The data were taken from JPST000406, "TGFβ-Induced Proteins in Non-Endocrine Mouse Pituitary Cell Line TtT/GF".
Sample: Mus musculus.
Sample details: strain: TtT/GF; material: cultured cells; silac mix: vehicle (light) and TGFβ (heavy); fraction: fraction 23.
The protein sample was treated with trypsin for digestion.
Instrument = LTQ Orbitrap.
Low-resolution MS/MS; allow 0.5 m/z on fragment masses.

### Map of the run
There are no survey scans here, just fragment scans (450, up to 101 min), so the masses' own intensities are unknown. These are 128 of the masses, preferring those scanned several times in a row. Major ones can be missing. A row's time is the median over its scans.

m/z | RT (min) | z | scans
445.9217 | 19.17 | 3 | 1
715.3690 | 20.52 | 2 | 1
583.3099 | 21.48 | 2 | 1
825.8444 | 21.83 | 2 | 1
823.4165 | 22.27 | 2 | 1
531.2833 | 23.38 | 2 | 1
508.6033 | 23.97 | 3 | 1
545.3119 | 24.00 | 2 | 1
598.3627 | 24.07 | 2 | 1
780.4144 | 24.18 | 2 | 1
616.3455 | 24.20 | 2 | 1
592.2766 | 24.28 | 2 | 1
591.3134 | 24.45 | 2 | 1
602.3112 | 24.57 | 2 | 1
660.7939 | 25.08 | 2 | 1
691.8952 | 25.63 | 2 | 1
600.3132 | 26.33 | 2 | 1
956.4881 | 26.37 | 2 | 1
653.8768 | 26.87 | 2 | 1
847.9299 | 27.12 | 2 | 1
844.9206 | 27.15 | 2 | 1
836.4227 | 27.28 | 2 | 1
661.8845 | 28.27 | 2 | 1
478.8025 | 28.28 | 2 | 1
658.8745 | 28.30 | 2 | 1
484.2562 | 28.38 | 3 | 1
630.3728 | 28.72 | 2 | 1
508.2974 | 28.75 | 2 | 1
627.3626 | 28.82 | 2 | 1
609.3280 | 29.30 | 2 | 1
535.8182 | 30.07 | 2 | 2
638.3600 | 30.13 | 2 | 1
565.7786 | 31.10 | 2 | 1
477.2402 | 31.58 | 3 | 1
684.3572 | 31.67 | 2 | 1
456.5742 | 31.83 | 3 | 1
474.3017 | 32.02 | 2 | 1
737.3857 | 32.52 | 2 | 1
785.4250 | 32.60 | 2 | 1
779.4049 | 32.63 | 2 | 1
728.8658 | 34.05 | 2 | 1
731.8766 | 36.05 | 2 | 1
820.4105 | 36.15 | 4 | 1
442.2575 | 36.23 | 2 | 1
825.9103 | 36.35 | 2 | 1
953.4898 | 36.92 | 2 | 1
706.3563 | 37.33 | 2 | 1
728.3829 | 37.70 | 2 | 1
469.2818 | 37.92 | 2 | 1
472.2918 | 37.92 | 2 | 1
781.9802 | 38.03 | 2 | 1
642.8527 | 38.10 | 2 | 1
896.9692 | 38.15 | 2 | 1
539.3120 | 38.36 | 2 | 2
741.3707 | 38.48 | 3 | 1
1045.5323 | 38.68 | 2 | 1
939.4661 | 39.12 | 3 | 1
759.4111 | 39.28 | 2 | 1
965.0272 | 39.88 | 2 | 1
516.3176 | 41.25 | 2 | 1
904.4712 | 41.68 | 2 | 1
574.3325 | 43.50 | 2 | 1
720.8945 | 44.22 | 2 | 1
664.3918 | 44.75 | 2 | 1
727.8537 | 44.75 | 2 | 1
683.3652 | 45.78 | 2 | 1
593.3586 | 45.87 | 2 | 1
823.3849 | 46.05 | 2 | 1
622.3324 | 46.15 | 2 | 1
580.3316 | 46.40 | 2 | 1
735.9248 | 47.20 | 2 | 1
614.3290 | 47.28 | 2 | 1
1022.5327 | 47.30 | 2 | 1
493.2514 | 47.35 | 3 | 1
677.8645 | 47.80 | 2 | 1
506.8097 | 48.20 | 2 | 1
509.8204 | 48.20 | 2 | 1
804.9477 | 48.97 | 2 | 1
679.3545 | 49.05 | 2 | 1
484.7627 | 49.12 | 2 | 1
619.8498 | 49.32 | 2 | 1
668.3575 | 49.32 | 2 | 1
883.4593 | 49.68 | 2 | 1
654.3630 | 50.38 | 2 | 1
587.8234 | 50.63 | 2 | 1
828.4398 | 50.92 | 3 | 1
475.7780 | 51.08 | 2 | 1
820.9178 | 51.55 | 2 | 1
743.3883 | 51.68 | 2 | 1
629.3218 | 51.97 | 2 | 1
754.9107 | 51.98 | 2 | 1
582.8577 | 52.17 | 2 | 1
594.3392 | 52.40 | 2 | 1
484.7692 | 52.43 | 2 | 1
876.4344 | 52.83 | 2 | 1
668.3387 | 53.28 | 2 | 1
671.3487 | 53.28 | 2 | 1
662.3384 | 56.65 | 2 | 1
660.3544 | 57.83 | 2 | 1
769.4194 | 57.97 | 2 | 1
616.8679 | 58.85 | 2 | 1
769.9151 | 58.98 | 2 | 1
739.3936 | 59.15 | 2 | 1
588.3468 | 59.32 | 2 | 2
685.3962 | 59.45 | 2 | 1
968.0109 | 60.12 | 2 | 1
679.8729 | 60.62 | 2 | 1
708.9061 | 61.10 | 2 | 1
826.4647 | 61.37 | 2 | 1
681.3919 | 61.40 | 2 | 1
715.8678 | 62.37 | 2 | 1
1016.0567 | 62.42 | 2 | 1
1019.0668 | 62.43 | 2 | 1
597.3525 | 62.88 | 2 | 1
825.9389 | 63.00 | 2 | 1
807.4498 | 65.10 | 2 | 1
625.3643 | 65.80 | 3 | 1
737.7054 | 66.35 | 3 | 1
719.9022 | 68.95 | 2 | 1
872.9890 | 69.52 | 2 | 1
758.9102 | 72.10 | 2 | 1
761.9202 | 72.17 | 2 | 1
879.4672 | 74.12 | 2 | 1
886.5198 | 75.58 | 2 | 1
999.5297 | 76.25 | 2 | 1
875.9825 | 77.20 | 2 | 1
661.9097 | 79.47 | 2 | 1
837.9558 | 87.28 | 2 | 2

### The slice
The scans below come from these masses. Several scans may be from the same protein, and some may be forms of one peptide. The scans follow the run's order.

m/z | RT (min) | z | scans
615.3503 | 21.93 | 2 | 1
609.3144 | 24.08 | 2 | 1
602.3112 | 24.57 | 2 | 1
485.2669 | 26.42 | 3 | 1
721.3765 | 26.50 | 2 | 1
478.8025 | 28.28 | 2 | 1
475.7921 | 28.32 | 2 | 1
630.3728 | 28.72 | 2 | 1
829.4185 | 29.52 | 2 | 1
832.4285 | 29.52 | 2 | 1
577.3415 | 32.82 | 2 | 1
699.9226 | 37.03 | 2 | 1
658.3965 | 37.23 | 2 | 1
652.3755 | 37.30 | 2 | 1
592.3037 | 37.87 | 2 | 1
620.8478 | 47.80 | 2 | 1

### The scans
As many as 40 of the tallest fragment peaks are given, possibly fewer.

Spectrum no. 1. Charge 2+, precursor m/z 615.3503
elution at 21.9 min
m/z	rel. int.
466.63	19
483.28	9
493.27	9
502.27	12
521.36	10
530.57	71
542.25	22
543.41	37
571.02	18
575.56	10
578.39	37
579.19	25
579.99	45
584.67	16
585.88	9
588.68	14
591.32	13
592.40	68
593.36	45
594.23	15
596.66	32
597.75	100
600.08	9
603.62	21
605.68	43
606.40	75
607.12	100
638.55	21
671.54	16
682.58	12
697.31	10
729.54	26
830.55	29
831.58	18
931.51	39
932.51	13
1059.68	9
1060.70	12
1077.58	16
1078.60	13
Hits:
* GLGATTHPTAAVK(+6.02) [99%]
Peaks accounted for: [(483.28, "b6-H2O+"), (530.57, "y11++"), (592.40, "y6+"), (606.40, "precursor-H2O++"), (729.54, "y7+"), (830.55, "y8+"), (831.58, "y8+ M+1"), (931.51, "y9+"), (932.51, "y9+ M+1"), (1059.68, "y11+"), (1077.58, "b12+"), (1078.60, "b12+ M+1")]

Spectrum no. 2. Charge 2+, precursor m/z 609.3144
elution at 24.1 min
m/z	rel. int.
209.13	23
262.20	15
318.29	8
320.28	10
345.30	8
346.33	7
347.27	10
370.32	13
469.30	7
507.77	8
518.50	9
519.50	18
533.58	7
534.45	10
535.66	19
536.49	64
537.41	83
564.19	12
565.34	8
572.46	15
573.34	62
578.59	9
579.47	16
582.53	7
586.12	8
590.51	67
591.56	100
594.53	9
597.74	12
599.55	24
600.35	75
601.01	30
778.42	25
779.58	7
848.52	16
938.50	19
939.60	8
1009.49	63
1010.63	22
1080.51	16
Hits:
* HAAC(+57.02)PVLVGC(+57.02)K(+6.02) [99%]
Peaks accounted for: [(209.13, "b2+"), (262.20, "b3-H2O+"), (370.32, "y3+"), (469.30, "y4+"), (533.58, "b10++"), (537.41, "b5+"), (582.53, "y5+"), (600.35, "precursor-H2O++"), (778.42, "y7+"), (779.58, "y7+ M+1"), (848.52, "b8+"), (938.50, "y8+"), (939.60, "y8+ M+1"), (1009.49, "y9+"), (1010.63, "y9+ M+1"), (1080.51, "y10+")]

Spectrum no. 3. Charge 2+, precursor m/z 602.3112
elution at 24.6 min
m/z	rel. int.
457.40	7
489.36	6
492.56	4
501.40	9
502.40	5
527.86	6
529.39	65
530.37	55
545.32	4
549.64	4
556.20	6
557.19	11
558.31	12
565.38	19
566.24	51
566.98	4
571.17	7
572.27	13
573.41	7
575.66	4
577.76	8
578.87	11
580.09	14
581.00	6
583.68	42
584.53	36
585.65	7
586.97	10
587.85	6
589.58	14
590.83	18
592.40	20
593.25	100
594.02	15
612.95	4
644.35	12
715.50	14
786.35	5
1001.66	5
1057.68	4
Hits:
* MATNAAAQNAIK [45%]
Peaks accounted for: [(489.36, "b5+"), (501.40, "y10++"), (593.25, "precursor-H2O++"), (644.35, "y6+"), (715.50, "y7+"), (1001.66, "y10+"), (1057.68, "b11+")]

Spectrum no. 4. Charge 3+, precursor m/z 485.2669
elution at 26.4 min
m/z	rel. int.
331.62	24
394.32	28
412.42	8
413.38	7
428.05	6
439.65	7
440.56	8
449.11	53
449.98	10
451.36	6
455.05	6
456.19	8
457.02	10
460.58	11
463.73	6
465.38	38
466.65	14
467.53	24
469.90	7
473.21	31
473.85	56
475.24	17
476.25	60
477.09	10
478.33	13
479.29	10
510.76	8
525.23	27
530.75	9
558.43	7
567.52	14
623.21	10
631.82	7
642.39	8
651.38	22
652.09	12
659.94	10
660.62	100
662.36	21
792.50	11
Hits:
* K(+6.02)GEITGTVHMPSGK(+6.02) [99%]
Peaks accounted for: [(394.32, "y4+"), (451.36, "y9-H2O++"), (460.58, "y9++"), (465.38, "b9++"), (510.76, "y10++"), (525.23, "y5+"), (530.75, "b10++"), (558.43, "y11-H2O++"), (567.52, "y11++"), (631.82, "y12++"), (642.39, "b13-H2O++"), (651.38, "b13++ or y13-H2O++"), (660.62, "y13++"), (662.36, "y6+"), (792.50, "b8+")]

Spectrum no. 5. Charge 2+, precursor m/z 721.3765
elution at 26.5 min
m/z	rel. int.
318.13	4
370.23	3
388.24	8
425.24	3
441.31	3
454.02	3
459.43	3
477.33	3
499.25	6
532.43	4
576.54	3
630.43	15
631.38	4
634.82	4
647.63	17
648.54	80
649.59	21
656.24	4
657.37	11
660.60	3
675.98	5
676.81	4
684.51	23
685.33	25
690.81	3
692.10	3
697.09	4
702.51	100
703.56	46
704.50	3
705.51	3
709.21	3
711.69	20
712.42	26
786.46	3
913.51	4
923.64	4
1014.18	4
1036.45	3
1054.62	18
Hits:
* KGEITGTVHMPSGK [99%]
Peaks accounted for: [(370.23, "y4-H2O+"), (388.24, "y4+"), (648.54, "b13++ or y13-H2O++"), (656.24, "y6+"), (657.37, "y13++"), (712.42, "precursor-H2O++"), (786.46, "b8+"), (913.51, "y9+"), (923.64, "b9+"), (1036.45, "b10-H2O+"), (1054.62, "b10+")]

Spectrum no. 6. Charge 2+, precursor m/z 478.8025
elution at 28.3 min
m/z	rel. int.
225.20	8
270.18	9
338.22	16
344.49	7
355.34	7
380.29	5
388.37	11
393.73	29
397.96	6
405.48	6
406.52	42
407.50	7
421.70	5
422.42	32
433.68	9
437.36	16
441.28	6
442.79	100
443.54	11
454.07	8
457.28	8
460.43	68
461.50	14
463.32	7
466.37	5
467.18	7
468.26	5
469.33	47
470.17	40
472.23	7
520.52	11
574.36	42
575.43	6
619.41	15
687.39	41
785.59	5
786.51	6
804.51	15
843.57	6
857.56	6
Hits:
* LGVLHVGQK(+6.02) [99%]
Peaks accounted for: [(270.18, "b3+"), (338.22, "y3+"), (355.34, "a4+"), (393.73, "y7++ or b8-H2O++"), (422.42, "y8++"), (437.36, "y4+"), (469.33, "precursor-H2O++"), (520.52, "b5+"), (574.36, "y5+"), (575.43, "y5+ M+1"), (619.41, "b6+"), (687.39, "y6+"), (804.51, "b8+"), (843.57, "y8+")]

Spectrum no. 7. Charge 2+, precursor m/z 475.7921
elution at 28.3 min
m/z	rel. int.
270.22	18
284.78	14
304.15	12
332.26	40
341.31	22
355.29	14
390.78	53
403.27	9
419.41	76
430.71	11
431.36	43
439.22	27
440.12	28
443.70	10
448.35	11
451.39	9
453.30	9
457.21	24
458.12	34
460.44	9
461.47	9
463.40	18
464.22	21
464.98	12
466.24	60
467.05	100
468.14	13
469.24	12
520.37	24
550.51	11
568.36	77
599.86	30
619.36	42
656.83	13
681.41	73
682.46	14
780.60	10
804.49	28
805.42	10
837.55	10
Compared with scan 6, this peptide measures about 6.02 Da lighter. Shared peaks include scan 6's b3+, b5+, b6+ and b8+. Shifted by that mass: that scan's y3+ to 332.26, y4+ to 431.36, y5+ to 568.36, y6+ to 681.41, y8+ to 837.55.
Hits:
* LGVLHVGQK [99%]
Peaks accounted for: [(270.22, "b3+"), (284.78, "y5++"), (332.26, "y3+"), (341.31, "y6++"), (355.29, "a4+"), (390.78, "y7++"), (419.41, "y8++"), (431.36, "y4+"), (467.05, "precursor-H2O++"), (520.37, "b5+"), (568.36, "y5+"), (619.36, "b6+"), (681.41, "y6+"), (682.46, "y6+ M+1"), (780.60, "y7+"), (804.49, "b8+"), (805.42, "b8+ M+1"), (837.55, "y8+")]

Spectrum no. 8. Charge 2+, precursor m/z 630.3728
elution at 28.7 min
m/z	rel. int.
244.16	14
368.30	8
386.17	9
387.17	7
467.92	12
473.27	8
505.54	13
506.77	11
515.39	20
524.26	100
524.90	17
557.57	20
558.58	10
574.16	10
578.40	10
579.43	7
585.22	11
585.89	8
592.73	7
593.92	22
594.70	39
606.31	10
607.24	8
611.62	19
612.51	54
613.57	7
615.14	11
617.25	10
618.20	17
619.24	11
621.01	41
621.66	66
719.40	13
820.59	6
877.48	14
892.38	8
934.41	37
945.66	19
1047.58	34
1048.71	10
Hits:
* IVLGGTTIHNTK(+6.02) [99%]
Peaks accounted for: [(368.30, "y3+"), (467.92, "y9++"), (515.39, "y10-H2O++"), (524.26, "y10++"), (621.66, "precursor-H2O++"), (719.40, "y6+"), (820.59, "y7+"), (877.48, "y8+"), (892.38, "b9+"), (934.41, "y9+"), (1047.58, "y10+"), (1048.71, "y10+ M+1")]

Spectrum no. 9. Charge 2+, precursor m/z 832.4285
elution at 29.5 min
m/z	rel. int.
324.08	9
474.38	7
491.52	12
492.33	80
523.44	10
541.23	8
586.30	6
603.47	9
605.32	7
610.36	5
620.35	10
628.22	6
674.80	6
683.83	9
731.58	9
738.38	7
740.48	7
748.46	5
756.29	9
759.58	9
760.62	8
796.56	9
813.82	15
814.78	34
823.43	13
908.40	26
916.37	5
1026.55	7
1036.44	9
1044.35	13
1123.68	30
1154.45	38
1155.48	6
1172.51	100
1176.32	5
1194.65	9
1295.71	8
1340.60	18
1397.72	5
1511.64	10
Hits:
* ALLATASQC(+57.02)QQPAGNK(+6.02) [99%]
Peaks accounted for: [(324.08, "y3+"), (474.38, "y5-H2O+"), (492.33, "y5+"), (523.44, "b6-H2O+"), (541.23, "b6+"), (610.36, "b7-H2O+"), (620.35, "y6+"), (628.22, "b7+"), (674.80, "y13-H2O++"), (683.83, "y13++"), (738.38, "b8-H2O+"), (740.48, "y14++"), (748.46, "y7+"), (756.29, "b8+"), (823.43, "precursor-H2O++"), (908.40, "y8+"), (916.37, "b9+"), (1026.55, "b10-H2O+"), (1036.44, "y9+"), (1044.35, "b10+"), (1123.68, "y10+"), (1154.45, "b11-H2O+"), (1172.51, "b11+"), (1176.32, "y11-H2O+"), (1194.65, "y11+"), (1295.71, "y12+"), (1340.60, "b13+"), (1397.72, "b14+"), (1511.64, "b15+")]

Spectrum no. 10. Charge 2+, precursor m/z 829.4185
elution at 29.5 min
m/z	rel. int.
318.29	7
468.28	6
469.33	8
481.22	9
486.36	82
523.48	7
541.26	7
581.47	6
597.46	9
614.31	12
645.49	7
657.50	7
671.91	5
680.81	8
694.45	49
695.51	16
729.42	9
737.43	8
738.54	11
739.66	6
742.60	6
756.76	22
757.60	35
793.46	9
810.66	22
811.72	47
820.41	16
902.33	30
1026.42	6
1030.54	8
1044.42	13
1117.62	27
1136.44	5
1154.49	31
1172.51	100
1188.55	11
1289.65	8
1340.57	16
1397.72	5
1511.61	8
Against scan 9, the neutral mass is about 6.02 Da lighter. The peaks in common include that scan's b6+, b10+, b11+, b13+, b14+ and b15+. Shifted by that mass: scan 9's y3+ to 318.29, y5+ to 486.36, y6+ to 614.31, y7+ to 742.60, y8+ to 902.33.
Hits:
* ALLATASQC(+57.02)QQPAGNK [99%]
Peaks accounted for: [(318.29, "y3+"), (468.28, "y5-H2O+"), (469.33, "y5-NH3+"), (486.36, "y5+"), (523.48, "b6-H2O+"), (541.26, "b6+"), (597.46, "y6-NH3+"), (614.31, "y6+"), (645.49, "y12++"), (671.91, "y13-H2O++"), (680.81, "y13++"), (737.43, "y14++"), (738.54, "b8-H2O+"), (739.66, "b8-H2O+ M+1"), (742.60, "y7+"), (820.41, "precursor-H2O++"), (902.33, "y8+"), (1026.42, "b10-H2O+"), (1030.54, "y9+"), (1044.42, "b10+"), (1117.62, "y10+"), (1154.49, "b11-H2O+"), (1172.51, "b11+"), (1188.55, "y11+"), (1289.65, "y12+"), (1340.57, "b13+"), (1397.72, "b14+"), (1511.61, "b15+")]

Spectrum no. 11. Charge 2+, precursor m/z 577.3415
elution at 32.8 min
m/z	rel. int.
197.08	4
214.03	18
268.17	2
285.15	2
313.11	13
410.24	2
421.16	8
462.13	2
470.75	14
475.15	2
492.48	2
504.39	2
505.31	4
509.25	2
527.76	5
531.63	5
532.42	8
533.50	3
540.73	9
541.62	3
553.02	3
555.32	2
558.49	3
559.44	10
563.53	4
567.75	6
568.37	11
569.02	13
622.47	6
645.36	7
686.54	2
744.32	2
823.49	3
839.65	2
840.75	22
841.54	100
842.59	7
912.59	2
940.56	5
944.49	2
Hits:
* VNVPVIGGHAGK(+6.02) [99%]
Peaks accounted for: [(197.08, "b2-NH3+"), (214.03, "b2+"), (313.11, "b3+"), (410.24, "b4+"), (421.16, "y9++"), (470.75, "y10++"), (527.76, "y11++"), (532.42, "y6+"), (533.50, "y6+ M+1"), (568.37, "precursor-H2O++"), (622.47, "b6+"), (645.36, "y7+"), (744.32, "y8+"), (823.49, "y9-H2O+"), (841.54, "y9+"), (842.59, "y9+ M+1"), (940.56, "y10+"), (944.49, "b10+")]

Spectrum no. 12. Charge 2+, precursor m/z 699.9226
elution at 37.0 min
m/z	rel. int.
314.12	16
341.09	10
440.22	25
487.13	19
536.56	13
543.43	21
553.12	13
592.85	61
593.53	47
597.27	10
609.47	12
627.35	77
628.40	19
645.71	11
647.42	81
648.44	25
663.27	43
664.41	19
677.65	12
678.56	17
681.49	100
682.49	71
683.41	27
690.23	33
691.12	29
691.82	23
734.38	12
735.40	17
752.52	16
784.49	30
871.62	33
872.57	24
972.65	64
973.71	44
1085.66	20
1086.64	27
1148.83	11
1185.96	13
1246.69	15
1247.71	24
Hits:
* TIVITSHPGQIVK(+6.02) [99%]
Peaks accounted for: [(314.12, "b3+"), (487.13, "y9++"), (543.43, "y10++"), (592.85, "y11++"), (647.42, "y6+"), (648.44, "y6+ M+1"), (734.38, "b7-H2O+"), (752.52, "b7+"), (784.49, "y7+"), (871.62, "y8+"), (872.57, "y8+ M+1"), (972.65, "y9+"), (973.71, "y9+ M+1"), (1085.66, "y10+"), (1246.69, "b12+")]

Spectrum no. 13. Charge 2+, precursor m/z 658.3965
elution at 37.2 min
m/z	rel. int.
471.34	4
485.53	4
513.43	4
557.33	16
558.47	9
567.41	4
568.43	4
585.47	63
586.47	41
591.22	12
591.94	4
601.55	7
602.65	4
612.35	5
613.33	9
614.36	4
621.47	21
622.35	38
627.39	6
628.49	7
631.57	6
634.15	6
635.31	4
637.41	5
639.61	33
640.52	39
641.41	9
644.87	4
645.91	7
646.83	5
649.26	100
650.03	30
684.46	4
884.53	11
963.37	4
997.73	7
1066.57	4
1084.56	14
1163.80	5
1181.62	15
Hits:
* K(+6.02)PSISITTESLK(+6.02) [99%]
Peaks accounted for: [(591.22, "y11++"), (649.26, "precursor-H2O++"), (684.46, "y6+"), (884.53, "y8+"), (963.37, "b9+"), (997.73, "y9+"), (1066.57, "y10-H2O+"), (1084.56, "y10+"), (1181.62, "y11+")]

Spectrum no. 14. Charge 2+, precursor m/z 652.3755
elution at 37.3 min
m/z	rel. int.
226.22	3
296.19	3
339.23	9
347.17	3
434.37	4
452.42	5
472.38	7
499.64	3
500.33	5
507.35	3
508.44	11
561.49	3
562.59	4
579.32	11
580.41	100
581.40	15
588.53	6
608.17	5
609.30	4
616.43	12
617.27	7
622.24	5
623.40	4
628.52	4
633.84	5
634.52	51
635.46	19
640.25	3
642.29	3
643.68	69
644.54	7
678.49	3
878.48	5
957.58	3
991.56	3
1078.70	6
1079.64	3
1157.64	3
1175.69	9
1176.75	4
Hits:
* KPSISITTESLK [99%]
Peaks accounted for: [(226.22, "b2+"), (296.19, "b3-NH3+"), (347.17, "y3+"), (579.32, "b11++ or y11-H2O++"), (588.53, "y11++"), (643.68, "precursor-H2O++"), (678.49, "y6+"), (878.48, "y8+"), (957.58, "b9+"), (991.56, "y9+"), (1078.70, "y10+"), (1079.64, "y10+ M+1"), (1175.69, "y11+"), (1176.75, "y11+ M+1")]

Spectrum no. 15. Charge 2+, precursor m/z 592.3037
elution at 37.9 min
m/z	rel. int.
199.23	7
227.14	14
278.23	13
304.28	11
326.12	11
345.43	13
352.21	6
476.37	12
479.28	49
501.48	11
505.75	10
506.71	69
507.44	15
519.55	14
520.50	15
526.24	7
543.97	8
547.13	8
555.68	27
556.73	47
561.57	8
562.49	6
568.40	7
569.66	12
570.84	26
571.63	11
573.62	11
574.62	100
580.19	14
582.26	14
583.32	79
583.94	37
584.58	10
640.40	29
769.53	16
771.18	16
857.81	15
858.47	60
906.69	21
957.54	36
Hits:
* LLVSMC(+57.02)QGNR(+6.02) [99%]
Peaks accounted for: [(199.23, "a2+"), (227.14, "b2+"), (278.23, "y2-NH3+"), (352.21, "y3+"), (479.28, "y8++"), (583.32, "precursor-H2O++"), (640.40, "y5+"), (858.47, "y7+"), (957.54, "y8+")]

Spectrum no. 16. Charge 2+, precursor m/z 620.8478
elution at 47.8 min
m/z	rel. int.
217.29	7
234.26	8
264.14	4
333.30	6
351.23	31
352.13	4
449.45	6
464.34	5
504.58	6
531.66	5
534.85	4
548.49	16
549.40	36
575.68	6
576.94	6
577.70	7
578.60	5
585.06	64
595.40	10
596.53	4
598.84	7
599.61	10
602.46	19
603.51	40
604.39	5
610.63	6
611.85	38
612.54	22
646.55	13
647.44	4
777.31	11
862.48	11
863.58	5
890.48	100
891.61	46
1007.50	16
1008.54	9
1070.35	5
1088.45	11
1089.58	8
Hits:
* AR(+6.02)PWEMLPTK(+6.02) [99%]
Peaks accounted for: [(217.29, "b2-NH3+"), (234.26, "b2+"), (333.30, "y3-H2O+"), (351.23, "y3+"), (352.13, "y3+ M+1"), (464.34, "y4+"), (504.58, "y8++"), (595.40, "y5+"), (596.53, "y5+ M+1"), (611.85, "precursor-H2O++"), (646.55, "b5+"), (647.44, "b5+ M+1"), (777.31, "b6+"), (862.48, "a7+"), (890.48, "b7+"), (891.61, "b7+ M+1"), (1007.50, "y8+"), (1008.54, "y8+ M+1"), (1088.45, "b9+"), (1089.58, "b9+ M+1")]

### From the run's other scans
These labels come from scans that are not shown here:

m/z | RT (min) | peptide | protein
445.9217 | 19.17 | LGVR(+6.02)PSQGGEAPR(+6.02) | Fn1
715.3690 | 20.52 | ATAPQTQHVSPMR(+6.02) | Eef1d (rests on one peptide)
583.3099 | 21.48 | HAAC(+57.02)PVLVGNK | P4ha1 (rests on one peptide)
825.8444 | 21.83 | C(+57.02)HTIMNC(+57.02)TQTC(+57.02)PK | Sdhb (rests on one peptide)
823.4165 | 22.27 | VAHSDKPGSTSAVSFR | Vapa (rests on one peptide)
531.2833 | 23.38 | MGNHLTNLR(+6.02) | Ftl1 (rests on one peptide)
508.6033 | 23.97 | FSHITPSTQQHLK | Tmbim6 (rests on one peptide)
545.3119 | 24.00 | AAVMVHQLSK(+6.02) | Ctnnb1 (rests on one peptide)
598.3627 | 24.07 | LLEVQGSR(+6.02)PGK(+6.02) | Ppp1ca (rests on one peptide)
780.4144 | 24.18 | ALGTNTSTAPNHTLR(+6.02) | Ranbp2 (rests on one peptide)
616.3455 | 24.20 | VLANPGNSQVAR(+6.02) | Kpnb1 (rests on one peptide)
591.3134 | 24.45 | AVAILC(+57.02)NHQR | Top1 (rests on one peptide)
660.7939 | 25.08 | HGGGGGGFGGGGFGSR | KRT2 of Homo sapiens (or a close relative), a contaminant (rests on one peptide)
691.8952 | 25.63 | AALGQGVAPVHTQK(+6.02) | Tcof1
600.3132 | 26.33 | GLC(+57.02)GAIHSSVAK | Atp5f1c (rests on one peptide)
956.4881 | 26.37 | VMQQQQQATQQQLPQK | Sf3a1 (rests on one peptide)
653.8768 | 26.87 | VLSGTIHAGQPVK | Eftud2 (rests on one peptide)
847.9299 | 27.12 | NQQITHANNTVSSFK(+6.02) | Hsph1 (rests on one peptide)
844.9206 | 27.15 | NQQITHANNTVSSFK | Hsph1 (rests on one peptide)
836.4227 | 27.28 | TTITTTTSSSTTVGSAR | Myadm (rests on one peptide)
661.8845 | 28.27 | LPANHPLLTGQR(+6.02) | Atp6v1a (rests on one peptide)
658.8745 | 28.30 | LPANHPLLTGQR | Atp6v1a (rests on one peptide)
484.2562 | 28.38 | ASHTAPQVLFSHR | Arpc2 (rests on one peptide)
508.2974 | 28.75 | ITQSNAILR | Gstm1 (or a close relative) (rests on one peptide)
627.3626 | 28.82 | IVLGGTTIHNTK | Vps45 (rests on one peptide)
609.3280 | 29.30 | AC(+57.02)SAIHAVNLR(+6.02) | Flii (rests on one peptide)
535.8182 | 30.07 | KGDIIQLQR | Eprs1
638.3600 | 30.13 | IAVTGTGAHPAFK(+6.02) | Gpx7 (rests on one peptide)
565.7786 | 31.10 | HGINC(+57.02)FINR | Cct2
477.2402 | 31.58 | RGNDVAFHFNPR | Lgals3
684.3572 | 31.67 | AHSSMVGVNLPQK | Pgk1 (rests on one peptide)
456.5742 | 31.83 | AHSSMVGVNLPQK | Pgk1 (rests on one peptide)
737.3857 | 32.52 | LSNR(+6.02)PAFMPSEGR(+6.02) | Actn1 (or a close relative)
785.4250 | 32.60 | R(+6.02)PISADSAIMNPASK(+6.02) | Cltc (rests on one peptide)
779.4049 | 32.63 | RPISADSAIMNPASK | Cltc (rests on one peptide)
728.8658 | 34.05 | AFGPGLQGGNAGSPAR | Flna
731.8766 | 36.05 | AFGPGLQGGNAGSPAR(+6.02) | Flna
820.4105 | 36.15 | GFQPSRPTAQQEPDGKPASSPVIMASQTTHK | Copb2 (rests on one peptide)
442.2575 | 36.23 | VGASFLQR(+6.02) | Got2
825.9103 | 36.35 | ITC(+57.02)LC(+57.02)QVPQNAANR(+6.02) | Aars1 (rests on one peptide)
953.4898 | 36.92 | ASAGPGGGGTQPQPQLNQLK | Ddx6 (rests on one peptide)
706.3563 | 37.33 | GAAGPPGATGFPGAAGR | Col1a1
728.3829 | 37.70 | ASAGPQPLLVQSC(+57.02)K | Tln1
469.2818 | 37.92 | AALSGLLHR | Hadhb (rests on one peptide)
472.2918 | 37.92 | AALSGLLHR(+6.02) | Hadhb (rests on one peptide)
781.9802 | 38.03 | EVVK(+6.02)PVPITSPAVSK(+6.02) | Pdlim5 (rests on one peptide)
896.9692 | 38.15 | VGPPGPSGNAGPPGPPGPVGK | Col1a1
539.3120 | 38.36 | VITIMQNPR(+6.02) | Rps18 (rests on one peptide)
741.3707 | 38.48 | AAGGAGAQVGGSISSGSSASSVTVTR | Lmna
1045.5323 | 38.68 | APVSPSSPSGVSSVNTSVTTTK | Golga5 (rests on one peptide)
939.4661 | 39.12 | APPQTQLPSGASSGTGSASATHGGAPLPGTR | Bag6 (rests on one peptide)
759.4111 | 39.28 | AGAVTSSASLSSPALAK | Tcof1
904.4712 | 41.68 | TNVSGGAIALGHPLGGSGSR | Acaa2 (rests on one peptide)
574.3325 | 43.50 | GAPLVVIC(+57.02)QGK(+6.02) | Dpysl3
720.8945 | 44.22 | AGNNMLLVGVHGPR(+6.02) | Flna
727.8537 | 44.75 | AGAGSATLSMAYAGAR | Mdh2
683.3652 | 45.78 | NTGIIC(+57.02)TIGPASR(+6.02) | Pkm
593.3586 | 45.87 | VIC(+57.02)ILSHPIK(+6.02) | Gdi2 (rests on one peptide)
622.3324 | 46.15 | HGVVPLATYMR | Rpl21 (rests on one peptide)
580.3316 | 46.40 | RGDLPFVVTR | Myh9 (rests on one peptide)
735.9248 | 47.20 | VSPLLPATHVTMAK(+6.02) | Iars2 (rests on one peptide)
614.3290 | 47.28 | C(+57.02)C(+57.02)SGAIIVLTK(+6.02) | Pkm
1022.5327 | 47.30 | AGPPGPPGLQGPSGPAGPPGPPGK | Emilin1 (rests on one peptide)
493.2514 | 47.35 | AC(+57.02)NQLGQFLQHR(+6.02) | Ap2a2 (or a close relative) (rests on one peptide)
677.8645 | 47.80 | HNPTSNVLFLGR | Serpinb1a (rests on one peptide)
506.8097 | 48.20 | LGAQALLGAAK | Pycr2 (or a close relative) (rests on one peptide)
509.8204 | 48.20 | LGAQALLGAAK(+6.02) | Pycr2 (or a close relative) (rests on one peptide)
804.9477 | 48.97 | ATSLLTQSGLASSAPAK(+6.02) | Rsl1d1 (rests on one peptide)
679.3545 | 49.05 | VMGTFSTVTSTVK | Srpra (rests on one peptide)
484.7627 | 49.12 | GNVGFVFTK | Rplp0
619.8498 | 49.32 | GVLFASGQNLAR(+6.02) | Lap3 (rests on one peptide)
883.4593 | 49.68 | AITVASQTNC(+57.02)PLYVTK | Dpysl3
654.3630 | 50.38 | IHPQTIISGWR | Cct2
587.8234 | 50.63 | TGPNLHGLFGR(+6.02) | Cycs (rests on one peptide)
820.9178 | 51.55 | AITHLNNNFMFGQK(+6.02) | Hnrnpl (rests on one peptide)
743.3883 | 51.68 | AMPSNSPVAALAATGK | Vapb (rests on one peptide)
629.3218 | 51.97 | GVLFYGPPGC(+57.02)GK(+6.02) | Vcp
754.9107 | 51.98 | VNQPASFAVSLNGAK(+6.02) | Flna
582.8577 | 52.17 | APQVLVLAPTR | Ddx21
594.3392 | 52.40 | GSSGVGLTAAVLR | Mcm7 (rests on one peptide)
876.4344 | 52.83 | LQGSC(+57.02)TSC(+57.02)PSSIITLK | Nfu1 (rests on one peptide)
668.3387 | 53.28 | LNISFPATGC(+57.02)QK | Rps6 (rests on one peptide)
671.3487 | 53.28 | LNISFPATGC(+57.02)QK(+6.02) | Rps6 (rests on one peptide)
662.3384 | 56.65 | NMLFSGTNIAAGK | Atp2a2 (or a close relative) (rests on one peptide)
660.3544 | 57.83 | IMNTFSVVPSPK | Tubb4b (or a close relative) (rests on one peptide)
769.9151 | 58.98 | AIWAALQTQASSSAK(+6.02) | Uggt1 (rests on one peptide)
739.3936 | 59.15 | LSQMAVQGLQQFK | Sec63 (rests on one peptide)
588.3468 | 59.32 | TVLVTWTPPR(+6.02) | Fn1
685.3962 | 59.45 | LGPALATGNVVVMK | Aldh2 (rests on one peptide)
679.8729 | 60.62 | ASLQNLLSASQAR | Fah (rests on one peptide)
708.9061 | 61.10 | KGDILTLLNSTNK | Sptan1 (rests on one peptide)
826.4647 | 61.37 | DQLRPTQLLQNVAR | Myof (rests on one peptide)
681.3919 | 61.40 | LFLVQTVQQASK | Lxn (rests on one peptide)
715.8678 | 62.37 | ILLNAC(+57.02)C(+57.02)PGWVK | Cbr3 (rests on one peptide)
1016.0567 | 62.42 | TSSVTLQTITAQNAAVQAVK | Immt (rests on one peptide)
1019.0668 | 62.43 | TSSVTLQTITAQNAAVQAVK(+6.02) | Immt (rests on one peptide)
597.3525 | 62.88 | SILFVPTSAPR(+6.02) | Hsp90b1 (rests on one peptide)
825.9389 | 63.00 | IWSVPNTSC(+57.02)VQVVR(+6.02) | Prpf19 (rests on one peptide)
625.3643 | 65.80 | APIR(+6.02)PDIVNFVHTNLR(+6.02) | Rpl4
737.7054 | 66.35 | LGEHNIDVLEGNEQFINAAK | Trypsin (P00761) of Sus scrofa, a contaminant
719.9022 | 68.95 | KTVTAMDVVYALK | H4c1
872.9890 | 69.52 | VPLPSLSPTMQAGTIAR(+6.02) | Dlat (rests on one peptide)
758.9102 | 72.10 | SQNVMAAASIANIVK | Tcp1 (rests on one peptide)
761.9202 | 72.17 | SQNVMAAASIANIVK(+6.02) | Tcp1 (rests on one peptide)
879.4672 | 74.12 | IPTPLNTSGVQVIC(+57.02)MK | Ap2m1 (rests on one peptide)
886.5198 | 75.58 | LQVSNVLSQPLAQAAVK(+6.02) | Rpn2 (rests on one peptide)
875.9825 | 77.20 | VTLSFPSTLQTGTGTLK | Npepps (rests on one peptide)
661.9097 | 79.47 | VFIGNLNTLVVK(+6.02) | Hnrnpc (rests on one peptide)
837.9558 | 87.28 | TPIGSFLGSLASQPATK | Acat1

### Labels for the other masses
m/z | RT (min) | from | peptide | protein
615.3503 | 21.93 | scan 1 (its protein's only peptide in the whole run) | GLGATTHPTAAVK(+6.02) | Hk2 (rests on one peptide)
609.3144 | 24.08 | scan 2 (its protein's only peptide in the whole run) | HAAC(+57.02)PVLVGC(+57.02)K(+6.02) | P4ha2 (rests on one peptide)
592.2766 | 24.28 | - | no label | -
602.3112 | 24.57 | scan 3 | MATNAAAQNAIK (only a guess) | Tln1, if the peptide is right
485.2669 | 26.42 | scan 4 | K(+6.02)GEITGTVHMPSGK(+6.02) | Flnb
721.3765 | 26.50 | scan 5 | KGEITGTVHMPSGK | Flnb
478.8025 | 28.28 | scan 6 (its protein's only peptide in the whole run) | LGVLHVGQK(+6.02) | Sacm1l (rests on one peptide)
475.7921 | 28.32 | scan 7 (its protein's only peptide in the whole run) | LGVLHVGQK | Sacm1l (rests on one peptide)
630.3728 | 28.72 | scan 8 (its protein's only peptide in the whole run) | IVLGGTTIHNTK(+6.02) | Vps45 (rests on one peptide)
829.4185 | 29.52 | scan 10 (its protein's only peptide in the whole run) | ALLATASQC(+57.02)QQPAGNK | Cap1 (rests on one peptide)
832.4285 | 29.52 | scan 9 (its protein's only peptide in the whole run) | ALLATASQC(+57.02)QQPAGNK(+6.02) | Cap1 (rests on one peptide)
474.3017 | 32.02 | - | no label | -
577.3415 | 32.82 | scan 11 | VNVPVIGGHAGK(+6.02) | Mdh2
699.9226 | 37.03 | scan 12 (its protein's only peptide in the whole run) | TIVITSHPGQIVK(+6.02) | Dnaja1 (rests on one peptide)
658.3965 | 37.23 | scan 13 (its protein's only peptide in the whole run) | K(+6.02)PSISITTESLK(+6.02) | Acin1 (rests on one peptide)
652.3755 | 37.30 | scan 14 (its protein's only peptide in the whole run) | KPSISITTESLK | Acin1 (rests on one peptide)
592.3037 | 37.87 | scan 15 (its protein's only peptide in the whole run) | LLVSMC(+57.02)QGNR(+6.02) | Anxa7 (rests on one peptide)
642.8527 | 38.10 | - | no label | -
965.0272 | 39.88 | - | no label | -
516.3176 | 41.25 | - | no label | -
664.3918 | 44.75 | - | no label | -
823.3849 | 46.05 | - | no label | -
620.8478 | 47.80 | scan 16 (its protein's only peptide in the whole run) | AR(+6.02)PWEMLPTK(+6.02) | Fblim1 (rests on one peptide)
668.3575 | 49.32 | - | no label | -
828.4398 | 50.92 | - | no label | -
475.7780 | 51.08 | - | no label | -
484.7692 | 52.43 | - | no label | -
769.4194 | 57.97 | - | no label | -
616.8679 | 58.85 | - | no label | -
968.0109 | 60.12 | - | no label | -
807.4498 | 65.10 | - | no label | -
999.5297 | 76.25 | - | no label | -